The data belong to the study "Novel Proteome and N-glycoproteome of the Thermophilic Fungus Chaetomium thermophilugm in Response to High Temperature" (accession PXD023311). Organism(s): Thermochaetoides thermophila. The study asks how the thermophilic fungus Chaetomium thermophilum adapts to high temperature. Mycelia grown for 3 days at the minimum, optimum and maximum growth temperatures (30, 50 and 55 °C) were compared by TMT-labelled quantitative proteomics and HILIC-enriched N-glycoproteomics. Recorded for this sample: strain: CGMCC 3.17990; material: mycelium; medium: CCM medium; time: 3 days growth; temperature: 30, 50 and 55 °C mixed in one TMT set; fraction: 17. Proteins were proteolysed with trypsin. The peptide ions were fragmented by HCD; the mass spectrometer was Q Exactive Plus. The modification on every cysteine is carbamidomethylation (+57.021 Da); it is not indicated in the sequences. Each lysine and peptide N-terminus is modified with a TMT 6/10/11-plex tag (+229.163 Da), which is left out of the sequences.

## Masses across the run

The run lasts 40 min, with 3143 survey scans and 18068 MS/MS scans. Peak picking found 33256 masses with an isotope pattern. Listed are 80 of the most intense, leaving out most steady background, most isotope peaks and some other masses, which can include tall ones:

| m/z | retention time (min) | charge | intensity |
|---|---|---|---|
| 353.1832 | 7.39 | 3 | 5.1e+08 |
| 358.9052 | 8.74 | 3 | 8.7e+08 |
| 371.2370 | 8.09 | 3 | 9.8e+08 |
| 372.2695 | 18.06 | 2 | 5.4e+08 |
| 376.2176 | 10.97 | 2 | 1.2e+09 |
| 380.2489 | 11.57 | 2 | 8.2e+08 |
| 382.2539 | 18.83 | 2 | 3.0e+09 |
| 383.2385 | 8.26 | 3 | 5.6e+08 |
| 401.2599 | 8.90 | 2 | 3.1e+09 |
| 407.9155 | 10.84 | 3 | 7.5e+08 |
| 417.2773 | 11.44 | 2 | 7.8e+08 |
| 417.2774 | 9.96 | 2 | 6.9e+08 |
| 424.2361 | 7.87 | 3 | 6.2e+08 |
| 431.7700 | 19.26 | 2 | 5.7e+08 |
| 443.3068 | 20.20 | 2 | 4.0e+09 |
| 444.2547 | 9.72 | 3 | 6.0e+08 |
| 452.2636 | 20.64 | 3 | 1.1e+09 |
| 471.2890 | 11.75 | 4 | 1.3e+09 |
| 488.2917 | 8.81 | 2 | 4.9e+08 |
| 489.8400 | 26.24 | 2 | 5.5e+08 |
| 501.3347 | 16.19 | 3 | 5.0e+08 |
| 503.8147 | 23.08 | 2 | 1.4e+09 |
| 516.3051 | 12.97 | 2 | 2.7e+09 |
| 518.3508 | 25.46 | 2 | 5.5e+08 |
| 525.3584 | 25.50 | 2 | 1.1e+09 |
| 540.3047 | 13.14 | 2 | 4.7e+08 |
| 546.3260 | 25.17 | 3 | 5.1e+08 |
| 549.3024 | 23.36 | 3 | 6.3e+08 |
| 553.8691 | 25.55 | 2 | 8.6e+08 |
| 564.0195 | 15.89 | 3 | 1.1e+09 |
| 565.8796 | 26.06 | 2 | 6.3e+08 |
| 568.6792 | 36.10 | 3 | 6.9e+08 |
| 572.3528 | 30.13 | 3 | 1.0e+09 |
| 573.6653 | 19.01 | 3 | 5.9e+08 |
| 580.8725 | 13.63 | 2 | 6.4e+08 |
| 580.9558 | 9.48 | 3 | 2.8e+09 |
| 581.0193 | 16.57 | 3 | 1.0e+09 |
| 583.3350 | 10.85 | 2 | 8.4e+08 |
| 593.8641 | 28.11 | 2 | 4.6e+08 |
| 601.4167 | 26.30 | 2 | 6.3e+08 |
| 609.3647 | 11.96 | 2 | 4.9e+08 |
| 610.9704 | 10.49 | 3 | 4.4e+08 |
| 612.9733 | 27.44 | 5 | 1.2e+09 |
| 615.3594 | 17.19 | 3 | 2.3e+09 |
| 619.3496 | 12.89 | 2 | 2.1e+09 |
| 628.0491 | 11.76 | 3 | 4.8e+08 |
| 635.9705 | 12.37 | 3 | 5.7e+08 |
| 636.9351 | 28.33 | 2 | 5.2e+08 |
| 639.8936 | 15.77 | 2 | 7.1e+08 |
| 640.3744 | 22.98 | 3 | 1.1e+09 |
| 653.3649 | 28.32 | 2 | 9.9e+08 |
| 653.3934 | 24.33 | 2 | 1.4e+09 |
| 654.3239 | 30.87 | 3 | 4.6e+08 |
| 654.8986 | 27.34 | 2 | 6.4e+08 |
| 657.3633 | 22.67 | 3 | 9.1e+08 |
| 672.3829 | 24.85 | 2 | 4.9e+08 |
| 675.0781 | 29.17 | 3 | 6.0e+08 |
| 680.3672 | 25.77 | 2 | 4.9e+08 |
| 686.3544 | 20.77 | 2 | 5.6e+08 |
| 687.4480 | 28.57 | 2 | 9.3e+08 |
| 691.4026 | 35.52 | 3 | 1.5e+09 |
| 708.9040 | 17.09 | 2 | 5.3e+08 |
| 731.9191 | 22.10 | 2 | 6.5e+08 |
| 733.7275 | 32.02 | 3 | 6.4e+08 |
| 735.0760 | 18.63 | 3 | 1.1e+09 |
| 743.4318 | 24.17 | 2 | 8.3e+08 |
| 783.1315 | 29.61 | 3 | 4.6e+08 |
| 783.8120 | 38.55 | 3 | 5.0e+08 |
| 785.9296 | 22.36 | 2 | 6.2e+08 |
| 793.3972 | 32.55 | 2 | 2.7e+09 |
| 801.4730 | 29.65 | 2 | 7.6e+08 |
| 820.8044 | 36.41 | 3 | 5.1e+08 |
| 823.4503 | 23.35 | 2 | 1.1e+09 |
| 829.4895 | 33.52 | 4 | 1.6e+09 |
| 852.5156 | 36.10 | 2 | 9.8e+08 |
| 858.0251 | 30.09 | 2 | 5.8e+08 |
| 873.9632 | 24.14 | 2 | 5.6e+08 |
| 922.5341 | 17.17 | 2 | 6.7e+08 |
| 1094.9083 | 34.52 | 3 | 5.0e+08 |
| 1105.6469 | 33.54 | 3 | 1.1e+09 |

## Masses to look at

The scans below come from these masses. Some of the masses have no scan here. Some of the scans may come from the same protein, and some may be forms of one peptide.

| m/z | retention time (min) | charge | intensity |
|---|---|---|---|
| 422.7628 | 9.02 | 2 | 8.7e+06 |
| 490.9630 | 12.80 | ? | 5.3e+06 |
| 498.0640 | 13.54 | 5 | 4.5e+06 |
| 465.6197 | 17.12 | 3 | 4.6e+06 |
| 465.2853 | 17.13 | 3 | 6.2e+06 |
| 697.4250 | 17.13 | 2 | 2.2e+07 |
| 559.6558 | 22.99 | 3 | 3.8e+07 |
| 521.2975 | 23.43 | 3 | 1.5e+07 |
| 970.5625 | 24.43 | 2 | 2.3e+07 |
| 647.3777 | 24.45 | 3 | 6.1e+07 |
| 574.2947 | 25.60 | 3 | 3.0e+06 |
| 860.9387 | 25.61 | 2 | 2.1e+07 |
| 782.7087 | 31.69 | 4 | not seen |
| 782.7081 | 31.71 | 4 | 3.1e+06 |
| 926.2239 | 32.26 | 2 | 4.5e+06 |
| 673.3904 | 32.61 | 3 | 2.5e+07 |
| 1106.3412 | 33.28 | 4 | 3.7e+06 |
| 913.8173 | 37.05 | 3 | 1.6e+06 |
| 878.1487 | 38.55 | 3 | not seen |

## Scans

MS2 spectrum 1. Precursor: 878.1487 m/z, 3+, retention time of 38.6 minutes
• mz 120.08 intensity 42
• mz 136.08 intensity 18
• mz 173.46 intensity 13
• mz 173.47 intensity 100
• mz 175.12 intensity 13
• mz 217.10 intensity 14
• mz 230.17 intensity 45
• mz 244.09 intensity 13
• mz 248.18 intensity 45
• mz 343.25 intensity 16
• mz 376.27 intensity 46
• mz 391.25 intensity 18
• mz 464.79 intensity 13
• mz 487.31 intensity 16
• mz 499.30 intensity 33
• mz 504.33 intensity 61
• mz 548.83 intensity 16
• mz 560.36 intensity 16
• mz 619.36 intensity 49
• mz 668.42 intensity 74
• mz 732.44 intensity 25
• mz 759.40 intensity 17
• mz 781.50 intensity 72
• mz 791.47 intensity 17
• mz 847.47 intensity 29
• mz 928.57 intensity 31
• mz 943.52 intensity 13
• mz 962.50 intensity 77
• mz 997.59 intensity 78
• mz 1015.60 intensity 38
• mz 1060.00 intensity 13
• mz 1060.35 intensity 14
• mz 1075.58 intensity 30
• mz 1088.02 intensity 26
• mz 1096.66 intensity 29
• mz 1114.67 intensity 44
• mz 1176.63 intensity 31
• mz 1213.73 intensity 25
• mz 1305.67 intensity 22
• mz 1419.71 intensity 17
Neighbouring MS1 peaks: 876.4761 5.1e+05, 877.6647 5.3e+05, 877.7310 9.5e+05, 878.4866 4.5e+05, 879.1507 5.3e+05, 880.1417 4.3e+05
Assignment: LPVELFSVVNETIDDIDQK, 99%
Source protein: Exocyst complex component Sec8 (CTHT_0061930, G0SE01, Chaetomium thermophilum)
Fragment assignments: 120.08 is imm. F, 230.17 is cleaved tag, 244.09 is int(NE), 343.25 is b1, 376.27 is y1, 487.31 is y2-NH3, 504.33 is y2, 619.36 is y3, 668.42 is b4, 732.44 is y4, 781.50 is b5, 847.47 is y5, 928.57 is b6, 962.50 is y6, 997.59 is b7-H2O, 1015.60 is b7, 1075.58 is y7, 1096.66 is b8-H2O, 1114.67 is b8, 1176.63 is y8, 1213.73 is b9, 1305.67 is y9, 1419.71 is y10

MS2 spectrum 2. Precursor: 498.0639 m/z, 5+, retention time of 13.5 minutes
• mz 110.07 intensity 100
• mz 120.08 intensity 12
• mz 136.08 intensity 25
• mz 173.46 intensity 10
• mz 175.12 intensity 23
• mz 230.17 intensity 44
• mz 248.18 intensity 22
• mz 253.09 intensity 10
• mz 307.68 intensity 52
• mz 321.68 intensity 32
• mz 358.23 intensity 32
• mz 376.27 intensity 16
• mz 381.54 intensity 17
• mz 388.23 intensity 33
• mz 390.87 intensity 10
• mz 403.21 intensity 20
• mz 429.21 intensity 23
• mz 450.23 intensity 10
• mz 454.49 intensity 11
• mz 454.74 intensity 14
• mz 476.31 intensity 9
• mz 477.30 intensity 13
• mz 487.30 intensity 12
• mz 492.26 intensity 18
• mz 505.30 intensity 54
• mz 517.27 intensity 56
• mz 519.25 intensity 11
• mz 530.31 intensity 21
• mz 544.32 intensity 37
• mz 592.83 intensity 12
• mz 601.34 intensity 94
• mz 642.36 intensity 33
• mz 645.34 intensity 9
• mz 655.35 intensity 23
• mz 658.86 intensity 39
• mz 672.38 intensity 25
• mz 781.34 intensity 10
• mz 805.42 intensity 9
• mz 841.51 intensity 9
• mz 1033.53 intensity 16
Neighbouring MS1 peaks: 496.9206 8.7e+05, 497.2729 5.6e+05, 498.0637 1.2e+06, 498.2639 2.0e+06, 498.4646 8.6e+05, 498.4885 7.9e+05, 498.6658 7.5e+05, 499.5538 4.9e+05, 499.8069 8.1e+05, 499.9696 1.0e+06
Assignment: QFHYIDHN(+0.98)GKDQGVNVR, 98%
Source protein: ENTH domain-containing protein (CTHT_0055380, G0SBZ9, Chaetomium thermophilum)
Fragment assignments: 110.07 is imm. H, 120.08 is imm. F, 136.08 is imm. Y, 175.12 is y1, 230.17 is cleaved tag, 253.09 is int(DH), 321.68 is b3²⁺, 358.23 is b1, 388.23 is y3, 390.87 is b7³⁺, 403.21 is b4²⁺, 429.21 is b8³⁺, 477.30 is a2, 487.30 is y4, 505.30 is b2, 517.27 is b6²⁺, 530.31 is int(N(+0.98)GK), 544.32 is y5, 592.83 is y9-NH3²⁺, 601.34 is y9²⁺, 642.36 is b3, 645.34 is int(N(+0.98)GKD), 655.35 is y6-NH3, 658.86 is y10²⁺, 672.38 is y6, 805.42 is b4, 1033.53 is b6

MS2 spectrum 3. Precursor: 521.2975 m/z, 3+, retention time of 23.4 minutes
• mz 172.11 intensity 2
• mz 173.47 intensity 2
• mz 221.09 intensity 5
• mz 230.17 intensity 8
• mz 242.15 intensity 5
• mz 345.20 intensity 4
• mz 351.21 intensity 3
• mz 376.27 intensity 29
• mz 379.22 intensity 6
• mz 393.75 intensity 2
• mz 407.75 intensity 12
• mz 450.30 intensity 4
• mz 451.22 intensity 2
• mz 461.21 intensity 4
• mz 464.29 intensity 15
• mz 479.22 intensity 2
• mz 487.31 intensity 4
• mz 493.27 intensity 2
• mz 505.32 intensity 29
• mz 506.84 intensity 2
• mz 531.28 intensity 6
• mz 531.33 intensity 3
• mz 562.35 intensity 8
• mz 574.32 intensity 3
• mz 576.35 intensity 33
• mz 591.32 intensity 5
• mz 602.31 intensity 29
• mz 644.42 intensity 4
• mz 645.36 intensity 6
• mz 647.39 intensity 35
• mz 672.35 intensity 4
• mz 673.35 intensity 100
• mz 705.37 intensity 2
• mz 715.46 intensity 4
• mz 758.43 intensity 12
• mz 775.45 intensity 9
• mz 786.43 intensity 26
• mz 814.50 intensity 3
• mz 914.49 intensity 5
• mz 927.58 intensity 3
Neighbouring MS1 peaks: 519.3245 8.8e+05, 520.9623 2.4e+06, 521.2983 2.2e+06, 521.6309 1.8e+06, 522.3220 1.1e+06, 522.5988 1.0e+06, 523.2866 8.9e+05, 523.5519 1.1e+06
Assignment: DWAAIQAAEK picked at isotope +1, 90%
Source protein: GOLD domain-containing protein (CTHT_0051870, G0SDI1, Chaetomium thermophilum)
Fragment assignments: 230.17 is cleaved tag, 242.15 is int(IQ), 345.20 is b1, 376.27 is y1, 379.22 is y5-H2O²⁺, 487.31 is y2-H2O, 505.32 is y2, 531.28 is b2, 574.32 is a3, 576.35 is y3, 602.31 is b3, 645.36 is a4, 647.39 is y4, 673.35 is b4, 758.43 is y5-NH3, 775.45 is y5, 786.43 is b5, 914.49 is b6

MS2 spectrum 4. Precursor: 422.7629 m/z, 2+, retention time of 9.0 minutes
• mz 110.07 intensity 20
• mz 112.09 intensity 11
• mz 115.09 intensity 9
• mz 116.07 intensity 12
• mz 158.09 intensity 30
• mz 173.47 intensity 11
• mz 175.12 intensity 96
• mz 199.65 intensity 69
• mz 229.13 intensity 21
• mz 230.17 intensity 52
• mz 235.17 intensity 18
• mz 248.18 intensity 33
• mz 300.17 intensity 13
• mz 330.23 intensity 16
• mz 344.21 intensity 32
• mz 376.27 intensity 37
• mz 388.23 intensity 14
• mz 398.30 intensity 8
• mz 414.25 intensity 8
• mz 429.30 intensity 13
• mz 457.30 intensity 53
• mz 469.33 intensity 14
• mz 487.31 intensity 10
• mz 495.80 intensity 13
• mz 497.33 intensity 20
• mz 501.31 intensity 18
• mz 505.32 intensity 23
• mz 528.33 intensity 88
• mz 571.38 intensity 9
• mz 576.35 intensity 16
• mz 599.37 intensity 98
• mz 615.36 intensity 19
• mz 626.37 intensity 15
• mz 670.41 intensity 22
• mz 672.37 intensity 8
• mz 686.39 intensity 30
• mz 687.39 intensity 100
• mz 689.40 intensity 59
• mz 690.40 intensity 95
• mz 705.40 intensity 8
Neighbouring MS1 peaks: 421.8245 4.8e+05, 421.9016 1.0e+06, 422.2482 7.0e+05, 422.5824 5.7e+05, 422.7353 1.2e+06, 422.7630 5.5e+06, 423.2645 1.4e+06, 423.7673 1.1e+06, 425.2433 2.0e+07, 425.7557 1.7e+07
Assignment: GVAAAAR, 40%
Source protein: Exocyst complex component Sec8 (CTHT_0061930, G0SE01, Chaetomium thermophilum), if the peptide is right
Fragment assignments: 112.09 is imm. R-NH3, 158.09 is y1-NH3, 175.12 is y1, 229.13 is y2-NH3, 230.17 is cleaved tag, 300.17 is y3-NH3, 388.23 is y4, 414.25 is parent-NH3²⁺, 429.30 is a3, 457.30 is b3, 528.33 is b4, 571.38 is a5, 599.37 is b5

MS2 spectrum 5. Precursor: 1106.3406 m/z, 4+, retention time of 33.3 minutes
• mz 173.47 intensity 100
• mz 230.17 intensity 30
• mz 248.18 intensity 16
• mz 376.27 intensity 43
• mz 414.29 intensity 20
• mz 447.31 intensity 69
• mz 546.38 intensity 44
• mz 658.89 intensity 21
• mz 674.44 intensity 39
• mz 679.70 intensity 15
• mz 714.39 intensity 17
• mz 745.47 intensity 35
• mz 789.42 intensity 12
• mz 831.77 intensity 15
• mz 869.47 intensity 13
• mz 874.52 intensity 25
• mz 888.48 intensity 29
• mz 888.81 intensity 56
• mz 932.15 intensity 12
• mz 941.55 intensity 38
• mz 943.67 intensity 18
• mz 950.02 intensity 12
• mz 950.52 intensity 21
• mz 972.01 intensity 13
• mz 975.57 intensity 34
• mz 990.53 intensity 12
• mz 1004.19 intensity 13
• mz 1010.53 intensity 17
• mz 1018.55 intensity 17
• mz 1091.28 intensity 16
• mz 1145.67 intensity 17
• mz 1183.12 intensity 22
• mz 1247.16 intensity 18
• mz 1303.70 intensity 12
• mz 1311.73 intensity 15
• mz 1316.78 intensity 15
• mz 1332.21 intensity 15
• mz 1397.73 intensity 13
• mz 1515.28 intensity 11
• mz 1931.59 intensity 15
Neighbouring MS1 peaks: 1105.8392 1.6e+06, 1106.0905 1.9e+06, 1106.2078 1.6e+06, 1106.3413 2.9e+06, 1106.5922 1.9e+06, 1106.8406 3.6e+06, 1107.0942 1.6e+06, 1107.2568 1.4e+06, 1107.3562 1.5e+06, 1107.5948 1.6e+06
Assignment: SKLEELGTPGQWNHITDQIGMFSFTGLTEAQVAK picked at isotope +1, 90%
Source protein: Aspartate aminotransferase (CTHT_0031520, G0S4M3, Chaetomium thermophilum)
Fragment assignments: 230.17 is cleaved tag, 376.27 is y1, 447.31 is y2, 546.38 is y3, 658.89 is b8²⁺, 674.44 is y4, 745.47 is y5, 831.77 is b18³⁺, 869.47 is b19³⁺, 874.52 is y6, 888.48 is b20³⁺, 888.81 is b20³⁺ iso1, 932.15 is b21³⁺, 950.02 is b13²⁺, 950.52 is b13²⁺ iso1, 975.57 is y7, 1018.55 is b14²⁺, 1145.67 is y9, 1183.12 is b17²⁺, 1247.16 is b18²⁺, 1303.70 is b19²⁺, 1316.78 is b8, 1332.21 is b20²⁺, 1397.73 is b21²⁺

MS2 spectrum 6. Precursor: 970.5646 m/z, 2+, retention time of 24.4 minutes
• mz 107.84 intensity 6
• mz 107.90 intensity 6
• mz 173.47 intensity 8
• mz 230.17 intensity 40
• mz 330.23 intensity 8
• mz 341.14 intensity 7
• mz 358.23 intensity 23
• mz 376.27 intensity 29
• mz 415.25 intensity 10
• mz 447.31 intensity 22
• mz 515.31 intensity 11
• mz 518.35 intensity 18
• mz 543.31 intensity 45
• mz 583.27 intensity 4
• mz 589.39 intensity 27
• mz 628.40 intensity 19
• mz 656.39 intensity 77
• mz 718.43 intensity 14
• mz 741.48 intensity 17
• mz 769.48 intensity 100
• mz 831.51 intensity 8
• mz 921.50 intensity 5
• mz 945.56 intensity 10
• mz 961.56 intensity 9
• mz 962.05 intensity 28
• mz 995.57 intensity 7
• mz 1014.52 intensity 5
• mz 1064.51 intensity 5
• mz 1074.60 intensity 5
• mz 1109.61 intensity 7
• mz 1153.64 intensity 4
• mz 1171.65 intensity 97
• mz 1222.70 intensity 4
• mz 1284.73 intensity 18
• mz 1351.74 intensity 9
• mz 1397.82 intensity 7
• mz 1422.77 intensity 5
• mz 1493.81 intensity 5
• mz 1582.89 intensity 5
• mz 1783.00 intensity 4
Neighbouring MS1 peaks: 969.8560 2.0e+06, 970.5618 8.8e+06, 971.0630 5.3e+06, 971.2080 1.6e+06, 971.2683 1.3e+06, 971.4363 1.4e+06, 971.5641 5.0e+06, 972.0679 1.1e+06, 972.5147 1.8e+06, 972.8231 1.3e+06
Assignment: QGQLLPENLEAAAK, 99%
Source protein: S-formylglutathione hydrolase (CTHT_0070110, G0SHI2, Chaetomium thermophilum)
Fragment assignments: 230.17 is cleaved tag, 330.23 is a1, 341.14 is int(PEN), 358.23 is b1, 376.27 is y1, 415.25 is b2, 447.31 is y2, 515.31 is a3, 518.35 is y3, 543.31 is b3, 583.27 is int(PENLE), 589.39 is y4, 628.40 is a4, 656.39 is b4, 718.43 is y5, 741.48 is a5, 769.48 is b5, 831.51 is y6, 945.56 is y7, 961.56 is parent-H2O²⁺, 962.05 is parent-NH3²⁺, 995.57 is b7, 1074.60 is y8, 1109.61 is b8, 1153.64 is y9-H2O, 1171.65 is y9, 1222.70 is b9, 1284.73 is y10, 1351.74 is b10, 1397.82 is y11, 1422.77 is b11, 1493.81 is b12, 1582.89 is y13

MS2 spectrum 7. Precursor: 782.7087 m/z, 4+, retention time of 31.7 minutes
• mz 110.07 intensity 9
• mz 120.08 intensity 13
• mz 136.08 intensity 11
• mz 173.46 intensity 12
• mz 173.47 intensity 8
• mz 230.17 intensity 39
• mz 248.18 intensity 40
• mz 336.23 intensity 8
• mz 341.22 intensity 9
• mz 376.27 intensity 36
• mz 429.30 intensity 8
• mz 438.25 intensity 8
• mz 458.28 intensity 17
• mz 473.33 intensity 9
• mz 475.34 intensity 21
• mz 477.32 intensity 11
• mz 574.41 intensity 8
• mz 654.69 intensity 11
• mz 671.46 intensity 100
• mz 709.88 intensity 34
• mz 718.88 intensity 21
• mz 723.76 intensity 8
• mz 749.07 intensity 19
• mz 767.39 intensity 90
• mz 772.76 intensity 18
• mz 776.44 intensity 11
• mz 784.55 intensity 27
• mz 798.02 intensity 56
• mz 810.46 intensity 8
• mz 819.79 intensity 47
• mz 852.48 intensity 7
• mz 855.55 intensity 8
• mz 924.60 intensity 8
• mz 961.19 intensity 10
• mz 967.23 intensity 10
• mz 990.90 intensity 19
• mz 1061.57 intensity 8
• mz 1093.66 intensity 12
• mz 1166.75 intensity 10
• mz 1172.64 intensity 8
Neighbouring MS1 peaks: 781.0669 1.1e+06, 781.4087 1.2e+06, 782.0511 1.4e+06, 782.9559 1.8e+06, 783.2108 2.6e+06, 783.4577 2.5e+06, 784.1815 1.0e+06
Assignment: IDLGIGAYRDDN(+0.98)AKPWVLPVVK, 90%
Source protein: Aspartate aminotransferase (CTHT_0031520, G0S4M3, Chaetomium thermophilum)
Fragment assignments: 136.08 is imm. Y, 230.17 is cleaved tag, 336.23 is y4²⁺, 341.22 is int(LGIG), 376.27 is y1, 429.30 is int(AK), 458.28 is b2, 475.34 is y2, 574.41 is y3, 654.69 is b14³⁺, 671.46 is y4, 709.88 is b11²⁺, 749.07 is b16³⁺, 767.39 is b12²⁺, 784.55 is y5, 798.02 is y10²⁺, 819.79 is b18³⁺, 1166.75 is y8, 1172.64 is b17²⁺

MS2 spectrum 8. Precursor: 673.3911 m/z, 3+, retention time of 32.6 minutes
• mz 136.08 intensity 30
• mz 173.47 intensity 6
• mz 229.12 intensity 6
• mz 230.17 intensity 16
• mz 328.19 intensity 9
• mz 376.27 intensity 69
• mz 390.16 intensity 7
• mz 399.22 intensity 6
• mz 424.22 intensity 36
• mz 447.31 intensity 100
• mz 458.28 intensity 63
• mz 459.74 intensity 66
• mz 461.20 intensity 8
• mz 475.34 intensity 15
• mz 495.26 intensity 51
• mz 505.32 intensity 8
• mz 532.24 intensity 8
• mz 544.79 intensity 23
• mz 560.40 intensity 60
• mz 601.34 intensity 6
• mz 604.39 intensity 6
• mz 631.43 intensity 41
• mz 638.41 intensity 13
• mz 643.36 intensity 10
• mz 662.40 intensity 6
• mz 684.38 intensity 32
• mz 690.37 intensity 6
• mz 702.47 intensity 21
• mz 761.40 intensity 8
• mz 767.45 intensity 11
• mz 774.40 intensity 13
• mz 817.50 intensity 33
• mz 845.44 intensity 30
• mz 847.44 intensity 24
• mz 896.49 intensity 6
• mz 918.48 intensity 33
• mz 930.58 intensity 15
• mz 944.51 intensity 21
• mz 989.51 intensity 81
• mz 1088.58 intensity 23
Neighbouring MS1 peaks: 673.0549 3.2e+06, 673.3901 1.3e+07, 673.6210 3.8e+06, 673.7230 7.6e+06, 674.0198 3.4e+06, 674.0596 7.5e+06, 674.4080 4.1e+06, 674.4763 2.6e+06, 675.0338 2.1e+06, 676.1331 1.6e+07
Assignment: no confident match

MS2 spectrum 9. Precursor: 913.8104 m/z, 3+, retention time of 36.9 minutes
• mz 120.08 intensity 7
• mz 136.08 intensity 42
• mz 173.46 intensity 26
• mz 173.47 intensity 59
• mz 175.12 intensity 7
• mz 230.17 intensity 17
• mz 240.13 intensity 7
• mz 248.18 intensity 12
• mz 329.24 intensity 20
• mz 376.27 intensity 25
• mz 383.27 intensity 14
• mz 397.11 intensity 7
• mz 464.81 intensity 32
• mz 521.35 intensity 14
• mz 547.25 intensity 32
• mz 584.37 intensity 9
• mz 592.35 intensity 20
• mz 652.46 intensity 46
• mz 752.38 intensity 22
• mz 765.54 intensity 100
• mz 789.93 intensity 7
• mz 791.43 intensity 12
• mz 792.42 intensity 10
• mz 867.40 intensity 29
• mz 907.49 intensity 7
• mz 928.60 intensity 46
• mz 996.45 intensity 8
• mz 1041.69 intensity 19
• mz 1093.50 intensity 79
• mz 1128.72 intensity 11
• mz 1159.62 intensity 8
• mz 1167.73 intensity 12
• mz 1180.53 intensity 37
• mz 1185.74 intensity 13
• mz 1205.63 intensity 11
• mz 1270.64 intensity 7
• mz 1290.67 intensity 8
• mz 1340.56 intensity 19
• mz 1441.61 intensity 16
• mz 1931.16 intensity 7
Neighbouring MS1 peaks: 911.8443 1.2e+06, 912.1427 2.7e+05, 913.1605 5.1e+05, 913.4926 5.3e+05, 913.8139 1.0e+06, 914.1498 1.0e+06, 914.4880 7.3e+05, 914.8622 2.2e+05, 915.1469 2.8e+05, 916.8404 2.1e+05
Assignment: VPLLIYLSGLTCSPEN(+0.98)CSEK, 99%
Source protein: S-formylglutathione hydrolase (CTHT_0070110, G0SHI2, Chaetomium thermophilum)
Fragment assignments: 136.08 is imm. Y, 230.17 is cleaved tag, 329.24 is b1, 376.27 is y1, 547.25 is y7²⁺, 592.35 is y3, 652.46 is b4, 752.38 is y4, 765.54 is b5, 867.40 is y5, 928.60 is b6, 996.45 is y6, 1041.69 is b7, 1093.50 is y7, 1128.72 is b8, 1167.73 is b9-H2O, 1180.53 is y8, 1185.74 is b9, 1340.56 is y9, 1441.61 is y10

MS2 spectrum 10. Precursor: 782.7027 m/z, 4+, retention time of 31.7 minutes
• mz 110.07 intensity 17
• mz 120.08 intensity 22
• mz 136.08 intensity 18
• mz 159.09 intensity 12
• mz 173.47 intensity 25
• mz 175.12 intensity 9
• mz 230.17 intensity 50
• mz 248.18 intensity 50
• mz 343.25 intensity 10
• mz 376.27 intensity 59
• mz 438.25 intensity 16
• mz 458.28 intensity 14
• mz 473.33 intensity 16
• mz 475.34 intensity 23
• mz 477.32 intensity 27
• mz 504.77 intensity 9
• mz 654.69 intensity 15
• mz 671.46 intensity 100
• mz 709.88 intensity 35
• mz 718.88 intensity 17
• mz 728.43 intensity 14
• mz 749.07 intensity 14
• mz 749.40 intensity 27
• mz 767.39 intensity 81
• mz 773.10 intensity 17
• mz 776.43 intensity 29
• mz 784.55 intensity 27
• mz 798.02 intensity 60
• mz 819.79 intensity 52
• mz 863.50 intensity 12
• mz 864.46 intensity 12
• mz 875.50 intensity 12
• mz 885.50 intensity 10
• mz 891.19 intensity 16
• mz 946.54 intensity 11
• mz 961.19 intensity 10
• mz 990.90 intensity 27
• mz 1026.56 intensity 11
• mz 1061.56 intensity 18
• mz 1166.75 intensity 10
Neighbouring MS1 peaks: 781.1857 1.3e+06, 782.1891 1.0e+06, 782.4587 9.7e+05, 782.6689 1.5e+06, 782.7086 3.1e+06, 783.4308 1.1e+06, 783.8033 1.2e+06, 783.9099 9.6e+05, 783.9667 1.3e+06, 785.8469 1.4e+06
Same precursor as scan 7 and at about the same time. The peaks in common include scan 7's b16³⁺, b18³⁺, y1, y2, y4, y5, y8 and y10²⁺.
Assignment: IDLGIGAYRDDN(+0.98)AKPWVLPVVK, 90%
Source protein: Aspartate aminotransferase (CTHT_0031520, G0S4M3, Chaetomium thermophilum)
Fragment assignments: 136.08 is imm. Y, 159.09 is imm. W, 230.17 is cleaved tag, 343.25 is b1, 376.27 is y1, 458.28 is b2, 475.34 is y2, 654.69 is b14³⁺, 671.46 is y4, 709.88 is b11²⁺, 749.07 is b16³⁺, 749.40 is b16³⁺ iso1, 767.39 is b12²⁺, 784.55 is y5, 798.02 is y10²⁺, 819.79 is b18³⁺, 1166.75 is y8

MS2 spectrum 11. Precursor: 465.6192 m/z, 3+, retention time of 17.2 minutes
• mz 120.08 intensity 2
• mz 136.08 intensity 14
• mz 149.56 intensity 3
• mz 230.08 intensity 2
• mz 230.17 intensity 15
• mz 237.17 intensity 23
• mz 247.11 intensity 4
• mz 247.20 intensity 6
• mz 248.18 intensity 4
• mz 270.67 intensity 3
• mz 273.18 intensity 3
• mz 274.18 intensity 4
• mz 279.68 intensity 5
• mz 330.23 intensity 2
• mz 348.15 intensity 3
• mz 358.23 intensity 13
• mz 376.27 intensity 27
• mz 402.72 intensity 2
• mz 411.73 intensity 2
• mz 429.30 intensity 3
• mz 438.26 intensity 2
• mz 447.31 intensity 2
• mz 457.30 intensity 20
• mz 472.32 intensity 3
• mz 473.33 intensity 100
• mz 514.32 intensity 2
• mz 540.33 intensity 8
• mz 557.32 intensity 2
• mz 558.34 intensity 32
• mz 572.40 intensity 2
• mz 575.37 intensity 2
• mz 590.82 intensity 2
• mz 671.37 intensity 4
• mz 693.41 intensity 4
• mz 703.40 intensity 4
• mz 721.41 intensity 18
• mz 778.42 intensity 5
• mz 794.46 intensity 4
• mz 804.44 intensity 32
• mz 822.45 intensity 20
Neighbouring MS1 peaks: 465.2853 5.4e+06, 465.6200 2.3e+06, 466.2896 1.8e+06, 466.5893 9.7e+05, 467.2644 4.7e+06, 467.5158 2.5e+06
Assignment: QVTYTVPK picked at isotope +1, 99%
Source protein: Uncharacterized protein (CTHT_0073170, G0SHS2, Chaetomium thermophilum)
Fragment assignments: 136.08 is imm. Y, 230.17 is cleaved tag, 237.17 is y2²⁺, 330.23 is a1, 358.23 is b1, 376.27 is y1, 429.30 is a2, 457.30 is b2, 473.33 is y2, 540.33 is b3-H2O, 558.34 is b3, 572.40 is y3, 693.41 is a4, 703.40 is b4-H2O, 721.41 is b4, 794.46 is a5, 804.44 is b5-H2O, 822.45 is b5

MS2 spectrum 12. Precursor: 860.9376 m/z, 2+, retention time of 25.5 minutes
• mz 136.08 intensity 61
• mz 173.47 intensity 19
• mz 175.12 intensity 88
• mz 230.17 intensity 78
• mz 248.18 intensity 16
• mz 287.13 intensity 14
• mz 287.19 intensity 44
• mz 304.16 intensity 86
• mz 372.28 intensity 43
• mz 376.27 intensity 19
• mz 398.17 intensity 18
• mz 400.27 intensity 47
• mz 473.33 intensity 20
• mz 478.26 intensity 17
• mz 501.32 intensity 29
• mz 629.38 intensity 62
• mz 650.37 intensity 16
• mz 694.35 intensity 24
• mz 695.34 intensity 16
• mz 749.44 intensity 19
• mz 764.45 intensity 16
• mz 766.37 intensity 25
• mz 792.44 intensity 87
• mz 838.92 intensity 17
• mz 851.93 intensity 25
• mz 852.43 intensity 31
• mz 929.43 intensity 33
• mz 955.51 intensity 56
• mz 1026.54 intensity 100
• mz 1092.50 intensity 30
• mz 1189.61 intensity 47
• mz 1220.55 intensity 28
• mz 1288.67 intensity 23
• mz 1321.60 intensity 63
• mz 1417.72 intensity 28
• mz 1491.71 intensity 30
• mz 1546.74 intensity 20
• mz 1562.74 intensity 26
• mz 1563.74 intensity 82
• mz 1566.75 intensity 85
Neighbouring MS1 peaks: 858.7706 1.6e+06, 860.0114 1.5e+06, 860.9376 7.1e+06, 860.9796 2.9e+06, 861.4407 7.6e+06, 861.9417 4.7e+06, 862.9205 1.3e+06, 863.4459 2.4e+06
Assignment: GITQYYAYVEER, 99%
Source protein: ATP-dependent RNA helicase DHH1 (CTHT_0018310, G0S2S5, Chaetomium thermophilum)
Fragment assignments: 136.08 is imm. Y, 175.12 is y1, 230.17 is cleaved tag, 287.13 is y2-NH3, 287.19 is b1, 304.16 is y2, 372.28 is a2, 398.17 is int(YYA), 400.27 is b2, 473.33 is a3, 501.32 is b3, 629.38 is b4, 695.34 is y5, 764.45 is a5, 766.37 is y6, 792.44 is b5, 851.93 is parent-H2O²⁺, 852.43 is parent-NH3²⁺, 929.43 is y7, 955.51 is b6, 1026.54 is b7, 1092.50 is y8, 1189.61 is b8, 1220.55 is y9, 1288.67 is b9, 1321.60 is y10, 1417.72 is b10

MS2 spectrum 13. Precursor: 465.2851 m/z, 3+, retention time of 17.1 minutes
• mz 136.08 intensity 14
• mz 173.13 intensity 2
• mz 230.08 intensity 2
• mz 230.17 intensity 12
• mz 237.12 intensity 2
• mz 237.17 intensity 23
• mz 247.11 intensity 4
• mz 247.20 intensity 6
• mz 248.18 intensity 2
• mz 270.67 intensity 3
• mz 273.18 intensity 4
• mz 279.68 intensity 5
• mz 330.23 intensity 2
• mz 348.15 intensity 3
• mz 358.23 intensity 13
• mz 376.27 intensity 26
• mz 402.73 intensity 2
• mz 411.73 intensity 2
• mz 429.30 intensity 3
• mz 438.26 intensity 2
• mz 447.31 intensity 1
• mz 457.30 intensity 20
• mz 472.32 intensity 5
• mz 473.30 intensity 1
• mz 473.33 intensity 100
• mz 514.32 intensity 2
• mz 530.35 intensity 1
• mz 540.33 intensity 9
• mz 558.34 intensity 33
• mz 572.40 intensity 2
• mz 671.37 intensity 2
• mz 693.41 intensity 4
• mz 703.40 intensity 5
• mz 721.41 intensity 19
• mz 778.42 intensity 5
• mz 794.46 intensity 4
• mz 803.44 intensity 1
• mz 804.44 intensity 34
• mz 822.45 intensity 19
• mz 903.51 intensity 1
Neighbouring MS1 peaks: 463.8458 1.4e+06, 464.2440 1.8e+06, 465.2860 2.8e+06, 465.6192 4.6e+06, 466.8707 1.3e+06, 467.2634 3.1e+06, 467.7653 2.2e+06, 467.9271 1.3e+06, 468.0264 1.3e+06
Assignment: QVTYTVPK, 99%
Source protein: Uncharacterized protein (CTHT_0073170, G0SHS2, Chaetomium thermophilum)
Fragment assignments: 136.08 is imm. Y, 230.17 is cleaved tag, 237.17 is y2²⁺, 330.23 is a1, 358.23 is b1, 376.27 is y1, 429.30 is a2, 457.30 is b2, 473.33 is y2, 530.35 is a3, 540.33 is b3-H2O, 558.34 is b3, 572.40 is y3, 693.41 is a4, 703.40 is b4-H2O, 721.41 is b4, 794.46 is a5, 804.44 is b5-H2O, 822.45 is b5, 903.51 is b6-H2O

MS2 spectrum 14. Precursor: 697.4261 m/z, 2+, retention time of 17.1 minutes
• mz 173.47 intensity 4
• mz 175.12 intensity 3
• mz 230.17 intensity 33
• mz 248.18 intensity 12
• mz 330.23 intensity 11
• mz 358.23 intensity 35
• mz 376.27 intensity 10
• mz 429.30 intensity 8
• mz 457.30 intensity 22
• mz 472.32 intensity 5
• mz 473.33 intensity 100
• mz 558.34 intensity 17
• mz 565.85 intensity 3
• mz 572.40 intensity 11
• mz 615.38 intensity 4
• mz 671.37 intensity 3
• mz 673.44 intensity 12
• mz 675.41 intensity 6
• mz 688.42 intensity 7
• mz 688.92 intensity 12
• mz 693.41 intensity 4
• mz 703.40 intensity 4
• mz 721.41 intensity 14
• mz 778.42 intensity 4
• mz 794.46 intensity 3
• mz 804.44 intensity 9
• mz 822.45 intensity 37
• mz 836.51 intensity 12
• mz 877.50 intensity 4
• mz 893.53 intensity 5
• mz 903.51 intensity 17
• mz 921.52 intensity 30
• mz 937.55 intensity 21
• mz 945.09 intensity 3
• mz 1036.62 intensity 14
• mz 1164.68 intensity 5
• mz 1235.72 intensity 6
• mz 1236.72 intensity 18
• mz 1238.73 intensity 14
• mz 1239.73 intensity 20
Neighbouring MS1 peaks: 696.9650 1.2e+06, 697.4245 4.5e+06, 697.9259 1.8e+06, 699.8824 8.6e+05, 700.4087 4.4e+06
Same neutral mass as scan 13, in a different charge state and at about the same time. Shared peaks include that scan's b1, b2, b3, b4, b5, y1, y2 and y3.
Assignment: QVTYTVPK, 99%
Source protein: Uncharacterized protein (CTHT_0073170, G0SHS2, Chaetomium thermophilum)
Fragment assignments: 230.17 is cleaved tag, 330.23 is a1, 358.23 is b1, 376.27 is y1, 429.30 is a2, 457.30 is b2, 473.33 is y2, 558.34 is b3, 572.40 is y3, 673.44 is y4, 688.42 is parent-H2O²⁺, 688.92 is parent-NH3²⁺, 693.41 is a4, 703.40 is b4-H2O, 721.41 is b4, 794.46 is a5, 804.44 is b5-H2O, 822.45 is b5, 836.51 is y5, 893.53 is a6, 903.51 is b6-H2O, 921.52 is b6, 937.55 is y6, 1036.62 is y7

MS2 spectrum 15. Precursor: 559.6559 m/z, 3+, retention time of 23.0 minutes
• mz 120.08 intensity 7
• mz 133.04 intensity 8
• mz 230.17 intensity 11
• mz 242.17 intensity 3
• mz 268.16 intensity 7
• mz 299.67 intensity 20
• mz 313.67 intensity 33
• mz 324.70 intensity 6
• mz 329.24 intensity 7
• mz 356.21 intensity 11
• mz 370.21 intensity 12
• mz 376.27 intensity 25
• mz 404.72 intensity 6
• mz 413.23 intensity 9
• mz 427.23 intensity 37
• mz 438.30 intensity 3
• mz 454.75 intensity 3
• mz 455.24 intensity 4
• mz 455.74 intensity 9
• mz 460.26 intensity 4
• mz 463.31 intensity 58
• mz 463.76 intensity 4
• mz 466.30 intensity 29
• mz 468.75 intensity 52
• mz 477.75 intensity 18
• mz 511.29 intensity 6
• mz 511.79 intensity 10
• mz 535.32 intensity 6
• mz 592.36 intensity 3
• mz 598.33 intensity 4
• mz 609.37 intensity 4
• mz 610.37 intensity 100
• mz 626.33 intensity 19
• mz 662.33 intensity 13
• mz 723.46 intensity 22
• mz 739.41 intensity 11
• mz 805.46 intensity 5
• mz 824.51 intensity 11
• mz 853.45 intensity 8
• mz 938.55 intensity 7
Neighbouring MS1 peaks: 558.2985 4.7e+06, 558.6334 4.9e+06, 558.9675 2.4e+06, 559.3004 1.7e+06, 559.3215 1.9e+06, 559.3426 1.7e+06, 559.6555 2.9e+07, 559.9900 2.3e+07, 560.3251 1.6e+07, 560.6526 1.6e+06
Assignment: VHCLNTLFSK, 99%
Source protein: ATP-dependent RNA helicase DHH1 (CTHT_0018310, G0S2S5, Chaetomium thermophilum)
Fragment assignments: 120.08 is imm. F, 133.04 is imm. C(cam), 230.17 is cleaved tag, 313.67 is b3²⁺, 329.24 is b1, 370.21 is b4²⁺, 376.27 is y1, 427.23 is b5²⁺, 438.30 is a2, 463.31 is y2, 466.30 is b2, 468.75 is b6-H2O²⁺, 477.75 is b6²⁺, 592.36 is y3-H2O, 598.33 is a3, 610.37 is y3, 626.33 is b3, 723.46 is y4, 739.41 is b4, 824.51 is y5, 853.45 is b5, 938.55 is y6

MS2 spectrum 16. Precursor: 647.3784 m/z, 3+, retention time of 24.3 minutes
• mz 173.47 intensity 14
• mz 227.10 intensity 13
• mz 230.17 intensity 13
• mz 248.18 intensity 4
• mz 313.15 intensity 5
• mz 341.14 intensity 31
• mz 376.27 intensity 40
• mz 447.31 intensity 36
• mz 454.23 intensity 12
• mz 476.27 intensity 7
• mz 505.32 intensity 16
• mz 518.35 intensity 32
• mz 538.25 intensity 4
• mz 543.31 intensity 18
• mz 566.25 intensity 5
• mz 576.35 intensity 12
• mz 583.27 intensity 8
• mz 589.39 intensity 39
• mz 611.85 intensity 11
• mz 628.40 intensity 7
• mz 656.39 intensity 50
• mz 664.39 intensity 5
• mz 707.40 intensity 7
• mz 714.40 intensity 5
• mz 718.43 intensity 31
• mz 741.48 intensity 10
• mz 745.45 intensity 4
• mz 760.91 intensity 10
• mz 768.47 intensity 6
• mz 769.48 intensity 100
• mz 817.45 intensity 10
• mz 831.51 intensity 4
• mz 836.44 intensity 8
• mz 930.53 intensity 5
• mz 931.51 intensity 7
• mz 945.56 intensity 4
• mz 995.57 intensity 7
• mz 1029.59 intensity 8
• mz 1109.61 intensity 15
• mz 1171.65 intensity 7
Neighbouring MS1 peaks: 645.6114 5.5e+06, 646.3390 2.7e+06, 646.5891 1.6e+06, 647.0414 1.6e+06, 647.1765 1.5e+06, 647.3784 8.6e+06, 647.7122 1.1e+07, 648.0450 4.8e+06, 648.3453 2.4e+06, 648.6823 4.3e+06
The same neutral mass as scan 6, in a different charge state and at about the same time. Recurring here: scan 6's y1, y2, y3, y4, y5, y6, y7 and y9.
Assignment: QGQLLPENLEAAAK, 99%
Source protein: S-formylglutathione hydrolase (CTHT_0070110, G0SHI2, Chaetomium thermophilum)
Fragment assignments: 227.10 is int(PE), 230.17 is cleaved tag, 341.14 is int(PEN), 376.27 is y1, 447.31 is y2, 454.23 is int(LPEN), 518.35 is y3, 543.31 is b3, 583.27 is int(PENLE), 589.39 is y4, 628.40 is a4, 656.39 is b4, 718.43 is y5, 741.48 is a5, 769.48 is b5, 831.51 is y6, 945.56 is y7, 995.57 is b7, 1109.61 is b8, 1171.65 is y9

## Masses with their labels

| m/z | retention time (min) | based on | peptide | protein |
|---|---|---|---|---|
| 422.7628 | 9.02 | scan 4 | GVAAAAR (only a guess) | Exocyst complex component Sec8 (G0SE01), if the peptide is right |
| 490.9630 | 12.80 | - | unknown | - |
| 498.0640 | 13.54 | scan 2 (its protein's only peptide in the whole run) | QFHYIDHN(+0.98)GKDQGVNVR | ENTH domain-containing protein (G0SBZ9) (rests on one peptide) |
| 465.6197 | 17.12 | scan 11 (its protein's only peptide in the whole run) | QVTYTVPK picked at isotope +1 | Uncharacterized protein (G0SHS2) (rests on one peptide) |
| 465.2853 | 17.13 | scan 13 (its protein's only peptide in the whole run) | QVTYTVPK | Uncharacterized protein (G0SHS2) (rests on one peptide) |
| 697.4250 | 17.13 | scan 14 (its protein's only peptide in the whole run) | QVTYTVPK | Uncharacterized protein (G0SHS2) (rests on one peptide) |
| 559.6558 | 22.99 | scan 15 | VHCLNTLFSK | ATP-dependent RNA helicase DHH1 (G0S2S5) |
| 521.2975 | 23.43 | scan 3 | DWAAIQAAEK picked at isotope +1 | GOLD domain-containing protein (G0SDI1) |
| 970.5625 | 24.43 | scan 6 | QGQLLPENLEAAAK | S-formylglutathione hydrolase (G0SHI2) |
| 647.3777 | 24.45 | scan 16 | QGQLLPENLEAAAK | S-formylglutathione hydrolase (G0SHI2) |
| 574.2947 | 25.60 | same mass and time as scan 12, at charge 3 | GITQYYAYVEER | ATP-dependent RNA helicase DHH1 (G0S2S5) |
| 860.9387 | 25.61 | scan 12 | GITQYYAYVEER | ATP-dependent RNA helicase DHH1 (G0S2S5) |
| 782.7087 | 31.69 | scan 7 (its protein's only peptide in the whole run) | IDLGIGAYRDDN(+0.98)AKPWVLPVVK | Aspartate aminotransferase (G0S4M3) (rests on one peptide) |
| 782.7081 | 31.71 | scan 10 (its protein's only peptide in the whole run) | IDLGIGAYRDDN(+0.98)AKPWVLPVVK | Aspartate aminotransferase (G0S4M3) (rests on one peptide) |
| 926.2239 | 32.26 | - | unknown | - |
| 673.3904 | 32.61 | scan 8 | unknown | - |
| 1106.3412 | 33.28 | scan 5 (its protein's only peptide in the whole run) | SKLEELGTPGQWNHITDQIGMFSFTGLTEAQVAK picked at isotope +1 | Aspartate aminotransferase (G0S4M3) (rests on one peptide) |
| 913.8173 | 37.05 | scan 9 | VPLLIYLSGLTCSPEN(+0.98)CSEK | S-formylglutathione hydrolase (G0SHI2) |
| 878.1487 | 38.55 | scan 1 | LPVELFSVVNETIDDIDQK | Exocyst complex component Sec8 (G0SE01) |

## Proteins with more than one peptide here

- Scans 5, 7 and 10: 2 peptides of Aspartate aminotransferase (CTHT_0031520, G0S4M3, Chaetomium thermophilum). These scans cover residues 70-91 and 378-411 of its 450 residues.
- Scans 6, 9 and 16: 2 peptides of S-formylglutathione hydrolase (CTHT_0070110, G0SHI2, Chaetomium thermophilum). These scans cover residues 50-69 and 244-257 of its 297 residues.
- Scans 12 and 15: 2 peptides of ATP-dependent RNA helicase DHH1 (CTHT_0018310, G0S2S5, Chaetomium thermophilum). These scans cover residues 253-264 and 267-276 of its 554 residues.